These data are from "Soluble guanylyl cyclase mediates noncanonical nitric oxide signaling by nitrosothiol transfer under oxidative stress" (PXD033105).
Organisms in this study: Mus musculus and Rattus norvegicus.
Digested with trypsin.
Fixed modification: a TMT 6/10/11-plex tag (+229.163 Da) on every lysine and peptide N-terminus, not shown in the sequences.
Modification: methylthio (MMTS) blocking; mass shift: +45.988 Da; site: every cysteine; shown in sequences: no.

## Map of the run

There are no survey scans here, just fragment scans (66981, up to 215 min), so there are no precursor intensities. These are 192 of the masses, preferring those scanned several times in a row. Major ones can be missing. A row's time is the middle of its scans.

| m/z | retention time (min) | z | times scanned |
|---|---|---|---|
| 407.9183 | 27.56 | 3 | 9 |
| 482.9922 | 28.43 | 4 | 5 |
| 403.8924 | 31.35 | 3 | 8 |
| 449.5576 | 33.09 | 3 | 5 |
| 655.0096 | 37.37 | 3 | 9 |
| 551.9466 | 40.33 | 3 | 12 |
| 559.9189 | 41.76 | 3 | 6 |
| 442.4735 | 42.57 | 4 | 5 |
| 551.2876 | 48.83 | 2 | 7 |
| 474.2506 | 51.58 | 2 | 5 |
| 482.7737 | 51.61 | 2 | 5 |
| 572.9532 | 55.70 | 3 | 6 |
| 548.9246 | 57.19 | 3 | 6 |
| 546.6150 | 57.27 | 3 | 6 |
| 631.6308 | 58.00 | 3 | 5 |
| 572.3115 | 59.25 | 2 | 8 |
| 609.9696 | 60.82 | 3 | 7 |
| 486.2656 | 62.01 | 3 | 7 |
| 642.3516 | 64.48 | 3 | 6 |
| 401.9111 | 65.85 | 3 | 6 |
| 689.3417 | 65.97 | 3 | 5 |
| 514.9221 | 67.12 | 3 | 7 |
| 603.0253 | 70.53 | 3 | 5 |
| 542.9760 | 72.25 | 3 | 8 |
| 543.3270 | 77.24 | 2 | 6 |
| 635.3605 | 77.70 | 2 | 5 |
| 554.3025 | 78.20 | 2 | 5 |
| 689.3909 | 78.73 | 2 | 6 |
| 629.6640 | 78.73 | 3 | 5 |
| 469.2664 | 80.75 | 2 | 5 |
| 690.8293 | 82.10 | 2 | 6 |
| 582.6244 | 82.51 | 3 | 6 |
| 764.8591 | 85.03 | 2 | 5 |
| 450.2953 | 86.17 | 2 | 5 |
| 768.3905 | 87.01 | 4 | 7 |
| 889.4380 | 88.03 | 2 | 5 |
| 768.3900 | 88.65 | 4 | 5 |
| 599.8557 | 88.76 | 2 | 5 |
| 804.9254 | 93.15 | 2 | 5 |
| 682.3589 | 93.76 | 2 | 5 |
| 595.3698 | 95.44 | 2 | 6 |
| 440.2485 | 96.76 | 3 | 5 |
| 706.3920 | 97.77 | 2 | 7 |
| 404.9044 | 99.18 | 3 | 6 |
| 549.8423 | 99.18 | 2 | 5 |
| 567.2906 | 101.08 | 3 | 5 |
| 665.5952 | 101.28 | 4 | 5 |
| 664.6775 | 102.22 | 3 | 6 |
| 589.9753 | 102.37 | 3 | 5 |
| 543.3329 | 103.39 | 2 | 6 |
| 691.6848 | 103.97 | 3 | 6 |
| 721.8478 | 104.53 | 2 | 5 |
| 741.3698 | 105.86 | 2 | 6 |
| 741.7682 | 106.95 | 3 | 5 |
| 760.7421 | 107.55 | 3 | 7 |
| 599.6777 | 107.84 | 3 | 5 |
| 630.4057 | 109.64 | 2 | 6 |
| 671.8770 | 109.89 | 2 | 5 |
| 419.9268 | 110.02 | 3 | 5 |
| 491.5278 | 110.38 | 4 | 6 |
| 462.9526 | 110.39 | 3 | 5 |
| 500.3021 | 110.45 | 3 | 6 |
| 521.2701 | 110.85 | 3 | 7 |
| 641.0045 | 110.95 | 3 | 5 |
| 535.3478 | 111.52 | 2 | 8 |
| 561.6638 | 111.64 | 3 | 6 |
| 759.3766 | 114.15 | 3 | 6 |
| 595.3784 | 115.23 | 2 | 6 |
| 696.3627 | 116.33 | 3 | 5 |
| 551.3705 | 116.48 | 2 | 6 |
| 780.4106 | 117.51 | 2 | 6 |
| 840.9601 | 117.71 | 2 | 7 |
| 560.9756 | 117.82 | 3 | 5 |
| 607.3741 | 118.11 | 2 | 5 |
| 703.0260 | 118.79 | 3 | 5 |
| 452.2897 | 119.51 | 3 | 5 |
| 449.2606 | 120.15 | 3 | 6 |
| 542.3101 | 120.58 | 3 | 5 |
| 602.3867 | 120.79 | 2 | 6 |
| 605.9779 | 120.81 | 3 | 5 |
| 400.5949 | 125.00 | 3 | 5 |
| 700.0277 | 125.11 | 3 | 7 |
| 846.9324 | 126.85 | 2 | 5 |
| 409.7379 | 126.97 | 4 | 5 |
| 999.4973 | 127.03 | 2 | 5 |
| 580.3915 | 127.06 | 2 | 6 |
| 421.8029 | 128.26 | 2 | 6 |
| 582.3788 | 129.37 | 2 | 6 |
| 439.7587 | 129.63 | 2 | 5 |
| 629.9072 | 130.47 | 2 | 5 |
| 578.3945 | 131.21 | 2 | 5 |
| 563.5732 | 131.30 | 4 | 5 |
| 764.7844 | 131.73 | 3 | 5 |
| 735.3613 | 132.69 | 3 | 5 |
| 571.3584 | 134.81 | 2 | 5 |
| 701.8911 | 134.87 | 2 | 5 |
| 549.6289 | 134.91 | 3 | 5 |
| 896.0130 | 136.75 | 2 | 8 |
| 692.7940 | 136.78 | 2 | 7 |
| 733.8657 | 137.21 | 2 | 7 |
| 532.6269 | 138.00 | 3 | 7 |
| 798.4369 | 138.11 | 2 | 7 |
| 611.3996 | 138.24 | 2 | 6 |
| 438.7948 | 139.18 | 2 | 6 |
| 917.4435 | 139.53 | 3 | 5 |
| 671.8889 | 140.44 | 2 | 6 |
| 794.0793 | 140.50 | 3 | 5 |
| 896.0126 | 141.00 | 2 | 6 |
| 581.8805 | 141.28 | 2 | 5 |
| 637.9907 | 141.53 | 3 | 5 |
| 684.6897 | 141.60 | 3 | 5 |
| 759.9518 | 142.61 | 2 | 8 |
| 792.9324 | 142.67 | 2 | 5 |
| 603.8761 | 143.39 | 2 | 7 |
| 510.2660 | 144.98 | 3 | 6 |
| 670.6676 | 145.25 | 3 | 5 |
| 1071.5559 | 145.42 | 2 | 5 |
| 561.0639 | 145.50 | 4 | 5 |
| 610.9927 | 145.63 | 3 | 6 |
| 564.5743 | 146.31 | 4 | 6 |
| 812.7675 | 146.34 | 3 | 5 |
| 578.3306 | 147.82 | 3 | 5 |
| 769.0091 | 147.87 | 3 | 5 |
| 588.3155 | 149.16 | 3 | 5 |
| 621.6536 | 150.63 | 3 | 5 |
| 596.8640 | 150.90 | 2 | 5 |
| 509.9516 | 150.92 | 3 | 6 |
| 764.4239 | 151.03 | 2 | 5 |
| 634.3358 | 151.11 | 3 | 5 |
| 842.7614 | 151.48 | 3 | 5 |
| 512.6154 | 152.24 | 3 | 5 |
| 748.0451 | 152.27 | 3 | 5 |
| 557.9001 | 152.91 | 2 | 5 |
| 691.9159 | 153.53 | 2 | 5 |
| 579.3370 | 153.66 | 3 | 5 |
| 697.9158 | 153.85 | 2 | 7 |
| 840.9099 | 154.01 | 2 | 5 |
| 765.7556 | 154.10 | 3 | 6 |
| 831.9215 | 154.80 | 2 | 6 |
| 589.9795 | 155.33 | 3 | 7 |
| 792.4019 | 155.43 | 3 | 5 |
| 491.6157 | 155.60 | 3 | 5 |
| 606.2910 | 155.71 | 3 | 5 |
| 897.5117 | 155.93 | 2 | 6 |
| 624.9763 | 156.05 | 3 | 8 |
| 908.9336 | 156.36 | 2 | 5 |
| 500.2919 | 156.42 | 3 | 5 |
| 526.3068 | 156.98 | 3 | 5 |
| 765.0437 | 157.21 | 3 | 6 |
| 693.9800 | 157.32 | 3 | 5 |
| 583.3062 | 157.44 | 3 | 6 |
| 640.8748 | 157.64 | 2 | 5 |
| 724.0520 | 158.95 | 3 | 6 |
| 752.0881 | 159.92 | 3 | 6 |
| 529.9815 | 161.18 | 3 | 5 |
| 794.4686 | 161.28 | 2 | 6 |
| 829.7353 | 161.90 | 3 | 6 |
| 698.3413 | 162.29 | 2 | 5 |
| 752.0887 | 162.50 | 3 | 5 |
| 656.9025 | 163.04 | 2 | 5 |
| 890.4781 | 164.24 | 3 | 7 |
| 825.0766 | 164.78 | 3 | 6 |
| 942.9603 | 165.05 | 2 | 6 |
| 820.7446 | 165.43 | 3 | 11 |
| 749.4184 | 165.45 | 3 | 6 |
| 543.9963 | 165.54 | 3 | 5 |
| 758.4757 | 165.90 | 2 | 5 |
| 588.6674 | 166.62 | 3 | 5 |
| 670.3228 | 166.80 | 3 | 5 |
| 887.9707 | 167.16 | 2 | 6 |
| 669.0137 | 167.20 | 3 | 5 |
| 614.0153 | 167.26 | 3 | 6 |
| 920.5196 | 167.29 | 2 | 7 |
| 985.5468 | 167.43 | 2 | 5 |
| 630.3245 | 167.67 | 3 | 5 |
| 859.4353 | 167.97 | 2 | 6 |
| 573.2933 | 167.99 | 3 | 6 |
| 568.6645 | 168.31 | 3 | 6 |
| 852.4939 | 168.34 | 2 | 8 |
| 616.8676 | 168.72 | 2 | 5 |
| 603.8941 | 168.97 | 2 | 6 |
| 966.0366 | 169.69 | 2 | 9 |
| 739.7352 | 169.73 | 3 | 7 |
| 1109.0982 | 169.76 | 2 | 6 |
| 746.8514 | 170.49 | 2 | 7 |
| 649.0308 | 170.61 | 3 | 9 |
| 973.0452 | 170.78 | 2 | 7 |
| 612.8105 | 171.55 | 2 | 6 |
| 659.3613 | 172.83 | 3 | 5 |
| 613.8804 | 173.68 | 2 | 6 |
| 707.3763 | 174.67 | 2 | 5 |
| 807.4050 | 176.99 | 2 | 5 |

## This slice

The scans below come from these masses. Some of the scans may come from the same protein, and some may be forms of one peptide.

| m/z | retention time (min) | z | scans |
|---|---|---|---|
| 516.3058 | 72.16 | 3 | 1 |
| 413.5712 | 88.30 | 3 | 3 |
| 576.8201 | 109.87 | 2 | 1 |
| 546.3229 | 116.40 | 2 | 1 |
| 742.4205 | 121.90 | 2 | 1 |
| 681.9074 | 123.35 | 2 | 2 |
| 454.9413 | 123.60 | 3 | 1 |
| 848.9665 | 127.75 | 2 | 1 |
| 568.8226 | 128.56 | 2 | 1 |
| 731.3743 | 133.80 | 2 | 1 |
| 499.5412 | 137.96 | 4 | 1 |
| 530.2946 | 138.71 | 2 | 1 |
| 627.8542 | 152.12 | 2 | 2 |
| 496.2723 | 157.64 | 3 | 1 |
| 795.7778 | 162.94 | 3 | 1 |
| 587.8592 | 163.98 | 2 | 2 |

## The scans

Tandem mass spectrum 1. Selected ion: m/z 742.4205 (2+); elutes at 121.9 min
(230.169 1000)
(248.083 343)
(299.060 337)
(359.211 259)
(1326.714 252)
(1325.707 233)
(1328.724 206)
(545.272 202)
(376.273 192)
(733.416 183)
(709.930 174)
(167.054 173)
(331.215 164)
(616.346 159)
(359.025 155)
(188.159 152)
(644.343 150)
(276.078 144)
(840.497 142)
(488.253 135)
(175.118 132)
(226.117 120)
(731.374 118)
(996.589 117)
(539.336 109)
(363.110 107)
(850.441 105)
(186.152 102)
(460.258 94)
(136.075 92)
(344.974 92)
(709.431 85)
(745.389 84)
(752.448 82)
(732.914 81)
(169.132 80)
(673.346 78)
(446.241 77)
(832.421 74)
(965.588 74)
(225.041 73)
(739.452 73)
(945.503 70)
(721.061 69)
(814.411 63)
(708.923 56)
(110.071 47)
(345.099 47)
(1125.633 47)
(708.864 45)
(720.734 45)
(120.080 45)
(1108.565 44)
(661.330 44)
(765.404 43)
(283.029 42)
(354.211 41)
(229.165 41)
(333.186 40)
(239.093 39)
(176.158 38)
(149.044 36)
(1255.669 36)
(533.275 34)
Hits:
#1 EEGVTSLYK | 99%
Annotation: imm. Y 136.075, tag ion 230.169, a1 331.215, b1 359.211, y1 376.273, a2 460.258, b2 488.253, y2 539.336, b3 545.272, a4 616.346, b4 644.343, precursor-H2O++ 733.416, y4 739.452, b5 745.389, b6-H2O 814.411, b6 832.421, y5 840.497, b7 945.503, y7 996.589, b8 1108.565, y8 1125.633

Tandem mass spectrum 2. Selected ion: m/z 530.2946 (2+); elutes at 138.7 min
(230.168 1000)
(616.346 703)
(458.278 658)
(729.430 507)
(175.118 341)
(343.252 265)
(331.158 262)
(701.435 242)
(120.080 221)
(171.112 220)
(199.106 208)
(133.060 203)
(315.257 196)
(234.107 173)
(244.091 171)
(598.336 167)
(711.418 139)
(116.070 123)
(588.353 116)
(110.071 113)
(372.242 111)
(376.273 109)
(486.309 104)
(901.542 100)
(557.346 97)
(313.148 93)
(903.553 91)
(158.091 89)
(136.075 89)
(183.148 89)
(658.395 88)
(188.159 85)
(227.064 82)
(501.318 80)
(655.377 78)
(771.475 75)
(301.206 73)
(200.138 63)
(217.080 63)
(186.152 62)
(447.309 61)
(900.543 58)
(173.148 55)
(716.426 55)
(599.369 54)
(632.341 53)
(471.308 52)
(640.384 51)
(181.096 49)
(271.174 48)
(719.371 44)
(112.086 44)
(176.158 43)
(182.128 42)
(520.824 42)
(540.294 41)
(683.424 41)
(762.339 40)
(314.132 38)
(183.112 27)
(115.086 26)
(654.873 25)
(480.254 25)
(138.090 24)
Hits:
#1 IDASLPTN | 99%
Annotation: y1 133.060, int. PT-CO 171.112, int. PT-H2O 181.096, int. PT 199.106, y2-NH3 217.080, tag ion 230.168, y2 234.107, y3-H2O 313.148, y3-NH3 314.132, a1 315.257, y3 331.158, b1 343.252, b2 458.278, a3 501.318, a4 588.353, b4-H2O 598.336, b4 616.346, a5 701.435, b5-H2O 711.418, b5 729.430

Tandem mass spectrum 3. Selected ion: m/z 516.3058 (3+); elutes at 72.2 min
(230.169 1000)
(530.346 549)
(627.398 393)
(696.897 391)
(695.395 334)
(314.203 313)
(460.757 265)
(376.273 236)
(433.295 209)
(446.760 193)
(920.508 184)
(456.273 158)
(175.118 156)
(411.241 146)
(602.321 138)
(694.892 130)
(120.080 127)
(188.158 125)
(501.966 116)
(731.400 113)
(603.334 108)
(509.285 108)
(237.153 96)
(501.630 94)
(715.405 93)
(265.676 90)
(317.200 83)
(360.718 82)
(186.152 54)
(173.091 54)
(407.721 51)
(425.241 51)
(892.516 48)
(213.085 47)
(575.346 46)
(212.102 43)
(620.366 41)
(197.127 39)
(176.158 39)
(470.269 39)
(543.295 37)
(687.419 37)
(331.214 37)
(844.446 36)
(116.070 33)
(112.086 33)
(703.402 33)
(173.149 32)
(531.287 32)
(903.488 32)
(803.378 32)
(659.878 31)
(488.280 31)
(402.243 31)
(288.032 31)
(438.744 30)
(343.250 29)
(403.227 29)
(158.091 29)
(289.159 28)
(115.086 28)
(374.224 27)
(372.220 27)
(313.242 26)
Hits:
#1 SRFQTAPPGK | 99%
Annotation: imm. R-NH3 112.086, imm. F 120.080, int. TA 173.091, tag ion 230.169, b2++ 237.153, y3++ 265.676, y4++ 314.203, b1 317.200, y1 376.273, b5++ 425.241, y2 433.295, b2-NH3 456.273, b6++ 460.757, b7++ 509.285, y3 530.346, b3-NH3 603.334, b3 620.366, y4 627.398, b4-NH3 731.400, a6 892.516, b6-NH3 903.488, b6 920.508

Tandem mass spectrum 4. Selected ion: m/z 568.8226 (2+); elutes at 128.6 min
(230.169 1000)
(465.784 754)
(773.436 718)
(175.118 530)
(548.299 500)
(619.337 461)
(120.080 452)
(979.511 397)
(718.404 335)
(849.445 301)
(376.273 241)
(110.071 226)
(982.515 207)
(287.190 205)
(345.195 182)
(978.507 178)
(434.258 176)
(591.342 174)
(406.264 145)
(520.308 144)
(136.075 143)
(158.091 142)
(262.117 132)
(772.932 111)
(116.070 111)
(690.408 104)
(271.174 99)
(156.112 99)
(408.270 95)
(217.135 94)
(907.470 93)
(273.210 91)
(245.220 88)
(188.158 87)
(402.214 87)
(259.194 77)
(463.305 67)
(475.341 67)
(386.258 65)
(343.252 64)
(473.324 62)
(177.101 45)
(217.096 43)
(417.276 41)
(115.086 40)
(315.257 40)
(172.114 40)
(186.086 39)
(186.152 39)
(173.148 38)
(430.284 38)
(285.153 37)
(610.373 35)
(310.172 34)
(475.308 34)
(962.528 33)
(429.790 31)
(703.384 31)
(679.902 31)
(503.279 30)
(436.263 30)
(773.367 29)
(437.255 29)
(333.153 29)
Hits:
#1 GFNAVMIR | 99%
Annotation: imm. F 120.080, y1-NH3 158.091, y1 175.118, tag ion 230.169, a1 259.194, y2-NH3 271.174, int. NAV 285.153, b1 287.190, int. FNA 333.153, y3-NH3 402.214, a2 406.264, b2 434.258, a3 520.308, b3 548.299, a4 591.342, b4 619.337, a5 690.408, y6 703.384, b5 718.404, b6 849.445, b7 962.528

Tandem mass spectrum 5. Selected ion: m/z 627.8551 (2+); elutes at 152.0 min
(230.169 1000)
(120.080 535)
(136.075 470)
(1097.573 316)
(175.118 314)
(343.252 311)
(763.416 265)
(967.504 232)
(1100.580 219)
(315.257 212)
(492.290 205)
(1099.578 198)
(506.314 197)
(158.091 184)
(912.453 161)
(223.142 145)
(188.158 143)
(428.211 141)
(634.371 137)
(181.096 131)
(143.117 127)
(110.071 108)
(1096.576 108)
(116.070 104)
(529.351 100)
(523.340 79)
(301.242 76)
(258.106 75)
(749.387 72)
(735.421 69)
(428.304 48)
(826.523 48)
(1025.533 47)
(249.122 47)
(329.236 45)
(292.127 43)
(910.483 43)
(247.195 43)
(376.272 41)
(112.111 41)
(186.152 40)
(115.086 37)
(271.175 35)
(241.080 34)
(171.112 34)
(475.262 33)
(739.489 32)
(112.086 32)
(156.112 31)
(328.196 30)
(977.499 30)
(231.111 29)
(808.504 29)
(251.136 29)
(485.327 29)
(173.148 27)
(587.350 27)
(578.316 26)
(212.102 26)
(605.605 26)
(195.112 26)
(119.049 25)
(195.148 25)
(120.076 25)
Hits:
#1 LYQEFGIR | 99%
Annotation: imm. R-NH3 112.086, imm. F 120.080, imm. Y 136.075, int. GI-CO 143.117, y1-NH3 158.091, int. GI 171.112, y1 175.118, tag ion 230.169, int. QE 258.106, y2-NH3 271.175, int. YQ 292.127, a1 315.257, y3-NH3 328.196, b1 343.252, y4-NH3 475.262, y4 492.290, b2 506.314, b3 634.371, a4 735.421, y6 749.387, b4 763.416, b5 910.483, y7 912.453, b6 967.504

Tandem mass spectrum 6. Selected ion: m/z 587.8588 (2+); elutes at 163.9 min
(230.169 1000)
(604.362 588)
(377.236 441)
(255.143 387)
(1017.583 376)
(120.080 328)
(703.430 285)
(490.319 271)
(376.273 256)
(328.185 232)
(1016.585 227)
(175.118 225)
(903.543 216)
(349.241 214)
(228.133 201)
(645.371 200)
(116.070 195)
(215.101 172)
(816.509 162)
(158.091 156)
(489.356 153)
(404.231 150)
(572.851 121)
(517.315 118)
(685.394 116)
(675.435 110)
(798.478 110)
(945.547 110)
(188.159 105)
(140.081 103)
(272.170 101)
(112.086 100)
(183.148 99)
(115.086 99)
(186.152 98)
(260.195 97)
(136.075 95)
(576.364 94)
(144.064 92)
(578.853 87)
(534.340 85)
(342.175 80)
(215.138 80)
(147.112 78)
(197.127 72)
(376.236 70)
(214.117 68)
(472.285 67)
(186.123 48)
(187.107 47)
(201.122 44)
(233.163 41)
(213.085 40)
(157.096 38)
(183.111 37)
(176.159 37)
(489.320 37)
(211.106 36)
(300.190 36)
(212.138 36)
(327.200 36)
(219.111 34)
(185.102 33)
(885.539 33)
Hits:
#1 FLNVLSPR | 99%
Annotation: imm. R-NH3 112.086, imm. F 120.080, y1-NH3 158.091, y1 175.118, int. LS-H2O 183.111, int. NV-CO 186.123, int. LS 201.122, int. NV 214.117, y4-NH3++ 228.133, tag ion 230.169, y2-NH3 255.143, y2 272.170, int. VLS 300.190, int. LNV 327.200, y3-NH3 342.175, a1 349.241, b1 377.236, y4 472.285, b2 490.319, a3 576.364, precursor-H2O++ 578.853, b3 604.362, a4 675.435, y6 685.394, b4 703.430, y7 798.478, b5 816.509, b6-H2O 885.539, b6 903.543

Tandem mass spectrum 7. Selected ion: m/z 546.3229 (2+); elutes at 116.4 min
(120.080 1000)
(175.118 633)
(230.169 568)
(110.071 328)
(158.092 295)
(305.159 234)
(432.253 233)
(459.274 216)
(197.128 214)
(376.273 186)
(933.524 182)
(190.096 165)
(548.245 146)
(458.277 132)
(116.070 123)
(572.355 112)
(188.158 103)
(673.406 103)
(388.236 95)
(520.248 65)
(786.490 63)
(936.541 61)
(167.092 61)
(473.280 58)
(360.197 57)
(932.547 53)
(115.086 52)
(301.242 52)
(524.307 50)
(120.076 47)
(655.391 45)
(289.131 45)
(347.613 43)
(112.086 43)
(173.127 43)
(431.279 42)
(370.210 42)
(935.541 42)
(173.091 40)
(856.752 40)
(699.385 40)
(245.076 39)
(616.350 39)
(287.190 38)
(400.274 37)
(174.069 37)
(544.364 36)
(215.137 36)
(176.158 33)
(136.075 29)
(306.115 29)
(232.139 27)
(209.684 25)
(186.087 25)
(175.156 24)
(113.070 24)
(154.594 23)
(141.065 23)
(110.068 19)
Hits:
#1 GTALTLMR | 99%
Annotation: imm. R-NH3 112.086, y1-NH3 158.092, y1 175.118, tag ion 230.169, b1 287.190, y2-NH3 289.131, b2 388.236, a3 431.279, b3 459.274, a4 544.364, b4 572.355, y5-NH3 616.350, b5-H2O 655.391, b5 673.406, b6 786.490

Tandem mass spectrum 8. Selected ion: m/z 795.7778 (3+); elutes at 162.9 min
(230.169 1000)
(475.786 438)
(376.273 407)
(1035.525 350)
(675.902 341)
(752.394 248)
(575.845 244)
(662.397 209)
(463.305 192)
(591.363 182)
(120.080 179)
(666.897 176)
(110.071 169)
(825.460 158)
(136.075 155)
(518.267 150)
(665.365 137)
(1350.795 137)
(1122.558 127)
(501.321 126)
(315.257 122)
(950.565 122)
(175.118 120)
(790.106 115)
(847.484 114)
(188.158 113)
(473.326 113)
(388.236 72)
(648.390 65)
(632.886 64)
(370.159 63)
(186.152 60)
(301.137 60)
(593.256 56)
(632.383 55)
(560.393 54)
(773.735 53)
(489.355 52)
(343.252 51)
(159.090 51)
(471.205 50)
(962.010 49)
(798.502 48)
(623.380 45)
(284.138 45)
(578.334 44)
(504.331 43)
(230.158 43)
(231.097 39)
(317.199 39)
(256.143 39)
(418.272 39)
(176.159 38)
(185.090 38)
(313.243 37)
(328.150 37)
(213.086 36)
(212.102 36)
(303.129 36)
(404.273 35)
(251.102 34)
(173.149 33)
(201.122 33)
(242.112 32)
Hits:
#1 KFTDVTLSPWSSDSK | 99%
Annotation: imm. F 120.080, imm. W 159.090, int. SP 185.090, int. VT 201.122, tag ion 230.169, int. PW-CO 256.143, int. PW 284.138, y1 376.273, b3++ 418.272, y2 463.305, b4++ 475.786, y7++ 518.267, b6++ 575.845, y3 578.334, b7-H2O++ 623.380, b7++ 632.383, b7++ isotope 632.886, y4 665.365, b8-H2O++ 666.897, b8++ 675.902, y5 752.394, precursor-NH3+++ 790.106, b4 950.565, b13++ 962.010, y7 1035.525, y8 1122.558, b8 1350.795

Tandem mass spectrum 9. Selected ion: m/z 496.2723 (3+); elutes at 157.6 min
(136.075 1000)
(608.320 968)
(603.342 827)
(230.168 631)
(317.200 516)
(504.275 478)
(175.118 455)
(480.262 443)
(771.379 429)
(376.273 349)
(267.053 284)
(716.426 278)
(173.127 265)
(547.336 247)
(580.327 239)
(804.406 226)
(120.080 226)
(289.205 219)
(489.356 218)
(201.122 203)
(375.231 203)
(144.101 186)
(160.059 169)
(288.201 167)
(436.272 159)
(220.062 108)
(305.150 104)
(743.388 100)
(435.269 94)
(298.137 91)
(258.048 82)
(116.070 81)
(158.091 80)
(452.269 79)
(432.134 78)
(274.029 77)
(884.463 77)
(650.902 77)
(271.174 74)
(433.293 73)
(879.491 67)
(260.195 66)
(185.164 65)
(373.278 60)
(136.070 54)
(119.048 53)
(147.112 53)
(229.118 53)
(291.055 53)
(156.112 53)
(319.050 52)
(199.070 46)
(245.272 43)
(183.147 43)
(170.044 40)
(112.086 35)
Hits:
#1 SYQYLVESIR | 99%
Annotation: imm. R-NH3 112.086, imm. Y 136.075, y1-NH3 158.091, int. SI-CO 173.127, y1 175.118, int. SI 201.122, int. VE 229.118, tag ion 230.168, y2-NH3 271.174, y2 288.201, a1 289.205, b1 317.200, y3 375.231, a2 452.269, b2 480.262, y4 504.275, a3 580.327, y5 603.342, b3 608.320, y6 716.426, a4 743.388, b4 771.379, y7 879.491, b5 884.463

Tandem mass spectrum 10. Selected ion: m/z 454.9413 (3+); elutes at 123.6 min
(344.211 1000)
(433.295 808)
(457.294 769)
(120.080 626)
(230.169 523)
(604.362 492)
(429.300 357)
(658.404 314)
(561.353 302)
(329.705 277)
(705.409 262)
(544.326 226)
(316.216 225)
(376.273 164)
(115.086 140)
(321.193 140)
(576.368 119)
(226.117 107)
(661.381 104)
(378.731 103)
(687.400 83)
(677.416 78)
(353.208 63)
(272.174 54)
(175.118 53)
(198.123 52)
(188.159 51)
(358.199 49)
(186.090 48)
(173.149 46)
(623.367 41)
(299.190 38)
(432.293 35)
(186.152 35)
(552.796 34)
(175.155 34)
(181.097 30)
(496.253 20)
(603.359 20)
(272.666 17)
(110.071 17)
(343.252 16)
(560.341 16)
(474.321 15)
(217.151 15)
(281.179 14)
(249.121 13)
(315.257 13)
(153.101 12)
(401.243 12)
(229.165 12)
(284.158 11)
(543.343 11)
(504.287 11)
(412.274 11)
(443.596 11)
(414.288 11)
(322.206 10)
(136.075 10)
Hits:
#1 NLFTPQGK | 99%
Annotation: imm. F 120.080, int. PQ-CO 198.123, y2++ 217.151, int. PQ 226.117, tag ion 230.169, int. FT 249.121, y3-NH3++ 272.666, y3++ 281.179, a1 316.216, y4-NH3++ 321.193, y4++ 329.705, b1 344.211, y1 376.273, a2 429.300, y2 433.295, b2 457.294, y3-H2O 543.343, y3-NH3 544.326, y3 561.353, a3 576.368, b3 604.362, y4 658.404, a4 677.416, b4-H2O 687.400, b4 705.409

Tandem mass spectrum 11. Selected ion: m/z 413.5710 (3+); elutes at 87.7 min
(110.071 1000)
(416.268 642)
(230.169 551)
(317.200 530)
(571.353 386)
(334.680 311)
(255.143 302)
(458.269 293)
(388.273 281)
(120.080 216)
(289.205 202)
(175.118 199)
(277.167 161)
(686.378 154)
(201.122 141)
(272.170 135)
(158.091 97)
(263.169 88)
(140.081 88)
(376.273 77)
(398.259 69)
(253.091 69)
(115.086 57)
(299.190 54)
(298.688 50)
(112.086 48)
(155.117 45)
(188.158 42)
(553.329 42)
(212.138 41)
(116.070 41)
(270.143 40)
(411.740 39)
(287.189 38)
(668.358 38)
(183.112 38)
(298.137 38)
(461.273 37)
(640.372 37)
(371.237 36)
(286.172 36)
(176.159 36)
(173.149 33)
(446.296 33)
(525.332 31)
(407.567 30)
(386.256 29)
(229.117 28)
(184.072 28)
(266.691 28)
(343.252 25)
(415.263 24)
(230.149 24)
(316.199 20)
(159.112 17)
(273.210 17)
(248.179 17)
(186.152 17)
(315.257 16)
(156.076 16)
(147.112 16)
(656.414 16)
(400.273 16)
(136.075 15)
Hits:
#1 SVHDLSVPR | 99%
Annotation: imm. H 110.071, imm. R-NH3 112.086, y1-NH3 158.091, y1 175.118, int. LS-H2O 183.112, int. LS 201.122, int. DL 229.117, tag ion 230.169, int. HD 253.091, y2-NH3 255.143, y2 272.170, b3++ 277.167, a1 289.205, b1 317.200, b4++ 334.680, y3 371.237, a2 388.273, b2-H2O 398.259, precursor-H2O+++ 407.567, b2 416.268, y4 458.269, a3 525.332, b3 553.329, y5 571.353, b4 668.358, y6 686.378

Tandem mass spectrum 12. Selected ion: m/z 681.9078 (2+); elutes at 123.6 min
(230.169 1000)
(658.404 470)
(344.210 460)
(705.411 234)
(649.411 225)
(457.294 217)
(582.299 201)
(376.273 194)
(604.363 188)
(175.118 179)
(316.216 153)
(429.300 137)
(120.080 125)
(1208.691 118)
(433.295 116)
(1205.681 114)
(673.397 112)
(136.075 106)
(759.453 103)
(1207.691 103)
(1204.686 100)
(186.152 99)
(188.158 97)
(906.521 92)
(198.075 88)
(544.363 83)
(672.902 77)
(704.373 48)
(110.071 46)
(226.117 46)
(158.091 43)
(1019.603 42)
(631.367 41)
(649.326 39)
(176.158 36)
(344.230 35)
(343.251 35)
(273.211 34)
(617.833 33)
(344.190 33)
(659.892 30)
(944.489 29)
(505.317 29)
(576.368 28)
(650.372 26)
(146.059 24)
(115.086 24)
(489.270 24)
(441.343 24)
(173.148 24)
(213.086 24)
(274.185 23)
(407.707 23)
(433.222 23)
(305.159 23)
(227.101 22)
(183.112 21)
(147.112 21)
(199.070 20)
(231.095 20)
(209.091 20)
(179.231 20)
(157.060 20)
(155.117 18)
Same neutral mass as scan 10, at another charge and at about the same time. Recurring here: scan 10's b1, b2, b3, b4, y1, y2 and y4.
Hits:
#1 NLFTPQGK | 99%
Annotation: imm. F 120.080, int. PQ 226.117, tag ion 230.169, a1 316.216, b1 344.210, y1 376.273, a2 429.300, y2 433.295, b2 457.294, a3 576.368, b3 604.363, y4 658.404, precursor-H2O++ 672.902, precursor-NH3++ 673.397, b4 705.411, y5 759.453, y6 906.521, y7 1019.603

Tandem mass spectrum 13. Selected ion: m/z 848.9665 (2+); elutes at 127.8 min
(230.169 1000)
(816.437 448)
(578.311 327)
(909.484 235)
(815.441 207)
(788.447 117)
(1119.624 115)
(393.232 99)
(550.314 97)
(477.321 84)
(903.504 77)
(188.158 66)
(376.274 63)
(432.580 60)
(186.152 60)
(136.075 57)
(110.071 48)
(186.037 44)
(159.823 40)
Hits:
#1 YGQPLPGYDTK | 99%
Annotation: imm. Y 136.075, tag ion 230.169, y1 376.274, b1 393.232, y2 477.321, a3 550.314, b3 578.311, b5 788.447, y6 909.484, y8 1119.624

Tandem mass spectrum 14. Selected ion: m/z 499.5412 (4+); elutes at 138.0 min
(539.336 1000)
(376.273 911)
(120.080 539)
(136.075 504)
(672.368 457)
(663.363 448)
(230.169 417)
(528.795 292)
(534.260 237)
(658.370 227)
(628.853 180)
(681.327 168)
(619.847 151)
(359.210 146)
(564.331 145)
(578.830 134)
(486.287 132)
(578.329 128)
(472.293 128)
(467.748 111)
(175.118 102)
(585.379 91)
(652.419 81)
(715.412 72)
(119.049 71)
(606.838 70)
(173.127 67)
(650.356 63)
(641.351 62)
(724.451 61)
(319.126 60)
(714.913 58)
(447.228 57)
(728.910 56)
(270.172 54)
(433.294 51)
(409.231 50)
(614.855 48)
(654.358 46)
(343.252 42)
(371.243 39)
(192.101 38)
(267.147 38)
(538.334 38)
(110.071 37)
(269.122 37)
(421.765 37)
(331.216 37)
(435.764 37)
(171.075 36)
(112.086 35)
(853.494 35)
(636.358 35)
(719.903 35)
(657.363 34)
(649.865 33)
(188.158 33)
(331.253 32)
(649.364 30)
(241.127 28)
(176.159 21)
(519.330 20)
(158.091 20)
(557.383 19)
Against scan 1, the neutral mass is about 511.31 Da heavier. Recurring here: that scan's b1, y1 and y2.
Hits:
#1 ELIREEGVTSLYK | 99%
Annotation: imm. R-NH3 112.086, imm. Y 136.075, tag ion 230.169, y2++ 270.172, a1 331.216, b1 359.210, b4++ 371.243, y1 376.273, b5++ 435.764, b2 472.293, b7++ 528.795, y2 539.336, a3 557.383, b8++ 578.329, b8++ isotope 578.830, b3 585.379, b9-H2O++ 619.847, b9++ 628.853, y3 652.419, b10-H2O++ 663.363, b10++ 672.368, b11-H2O++ 719.903, b4-NH3 724.451, b11++ 728.910, b5-NH3 853.494

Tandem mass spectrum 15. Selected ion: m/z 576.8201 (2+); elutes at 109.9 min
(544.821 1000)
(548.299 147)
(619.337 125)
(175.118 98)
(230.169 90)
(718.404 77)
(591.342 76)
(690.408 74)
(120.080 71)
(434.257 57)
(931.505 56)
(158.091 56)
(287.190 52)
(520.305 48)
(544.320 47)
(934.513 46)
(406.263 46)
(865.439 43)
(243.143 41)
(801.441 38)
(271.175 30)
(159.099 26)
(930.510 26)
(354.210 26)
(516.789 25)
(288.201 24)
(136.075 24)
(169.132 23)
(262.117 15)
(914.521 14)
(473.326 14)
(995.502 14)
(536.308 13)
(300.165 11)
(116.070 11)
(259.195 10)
Relative to scan 4, this peptide measures about 16.00 Da heavier. Shared peaks include that scan's b1, b2, b3, b4, b5 and y1. Shifted by that mass: that scan's b6 to 865.439.
Hits:
#1 GFNAVM(+15.99)IR | 99%
Annotation: imm. F 120.080, y1-NH3 158.091, y1 175.118, tag ion 230.169, a1 259.195, y2-NH3 271.175, b1 287.190, y2 288.201, a2 406.263, b2 434.257, a3 520.305, precursor-CH4SO++ 544.821, b3 548.299, a4 591.342, b4 619.337, a5 690.408, b5 718.404, b6-CH4SO 801.441, b6 865.439, b7-CH4SO 914.521

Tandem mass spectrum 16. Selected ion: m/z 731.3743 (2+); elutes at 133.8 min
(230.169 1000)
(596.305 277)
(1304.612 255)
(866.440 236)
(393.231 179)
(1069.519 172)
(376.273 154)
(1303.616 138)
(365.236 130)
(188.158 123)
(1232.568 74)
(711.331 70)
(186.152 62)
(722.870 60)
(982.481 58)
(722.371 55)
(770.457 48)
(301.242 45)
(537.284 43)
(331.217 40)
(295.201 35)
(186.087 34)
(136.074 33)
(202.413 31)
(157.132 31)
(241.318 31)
Hits:
#1 YSGTLDCAK | 99%
Annotation: imm. Y 136.074, tag ion 230.169, a1 365.236, y1 376.273, b1 393.231, b3 537.284, y3 596.305, y4 711.331, precursor-H2O++ 722.371, precursor-H2O++ isotope 722.870, b6 866.440, y7 982.481, y8 1069.519

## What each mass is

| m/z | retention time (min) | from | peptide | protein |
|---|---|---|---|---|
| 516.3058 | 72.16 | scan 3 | SRFQTAPPGK | Slc25a20 |
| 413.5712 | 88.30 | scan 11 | SVHDLSVPR | Slc25a20 |
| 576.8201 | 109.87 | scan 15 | GFNAVM(+15.99)IR | Slc25a20 |
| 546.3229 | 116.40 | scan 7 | GTALTLMR | Slc25a20 |
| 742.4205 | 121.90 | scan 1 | EEGVTSLYK | Slc25a20 |
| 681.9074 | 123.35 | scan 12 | NLFTPQGK | Slc25a20 |
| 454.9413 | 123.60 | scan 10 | NLFTPQGK | Slc25a20 |
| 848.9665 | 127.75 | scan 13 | YGQPLPGYDTK | Igfbp3 |
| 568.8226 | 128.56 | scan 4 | GFNAVMIR | Slc25a20 |
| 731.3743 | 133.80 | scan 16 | YSGTLDCAK | Slc25a20 |
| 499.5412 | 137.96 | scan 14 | ELIREEGVTSLYK | Slc25a20 |
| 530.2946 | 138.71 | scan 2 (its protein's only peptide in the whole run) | IDASLPTN | Tcp11l2 (rests on one peptide) |
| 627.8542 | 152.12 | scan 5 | LYQEFGIR | Slc25a20 |
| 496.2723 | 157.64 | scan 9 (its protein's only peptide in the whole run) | SYQYLVESIR | Coq5 (rests on one peptide) |
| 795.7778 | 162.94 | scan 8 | KFTDVTLSPWSSDSK | Gramd1a |
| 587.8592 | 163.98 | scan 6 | FLNVLSPR | Igfbp3 |

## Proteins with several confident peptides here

- Scans 1, 3, 4, 5, 7, 10, 11, 12, 14, 15 and 16: 9 peptides of Mitochondrial carnitine/acylcarnitine carrier protein (Slc25a20, P97521, Rattus norvegicus). These scans cover residues 149-157, 159-166, 171-178, 195-211, 235-244 and 255-275 of its 301 residues.
- Scans 6 and 13: 2 peptides of Insulin-like growth factor-binding protein 3 (Igfbp3, P15473, Rattus norvegicus). These scans cover residues 227-234 and 269-279 of its 292 residues.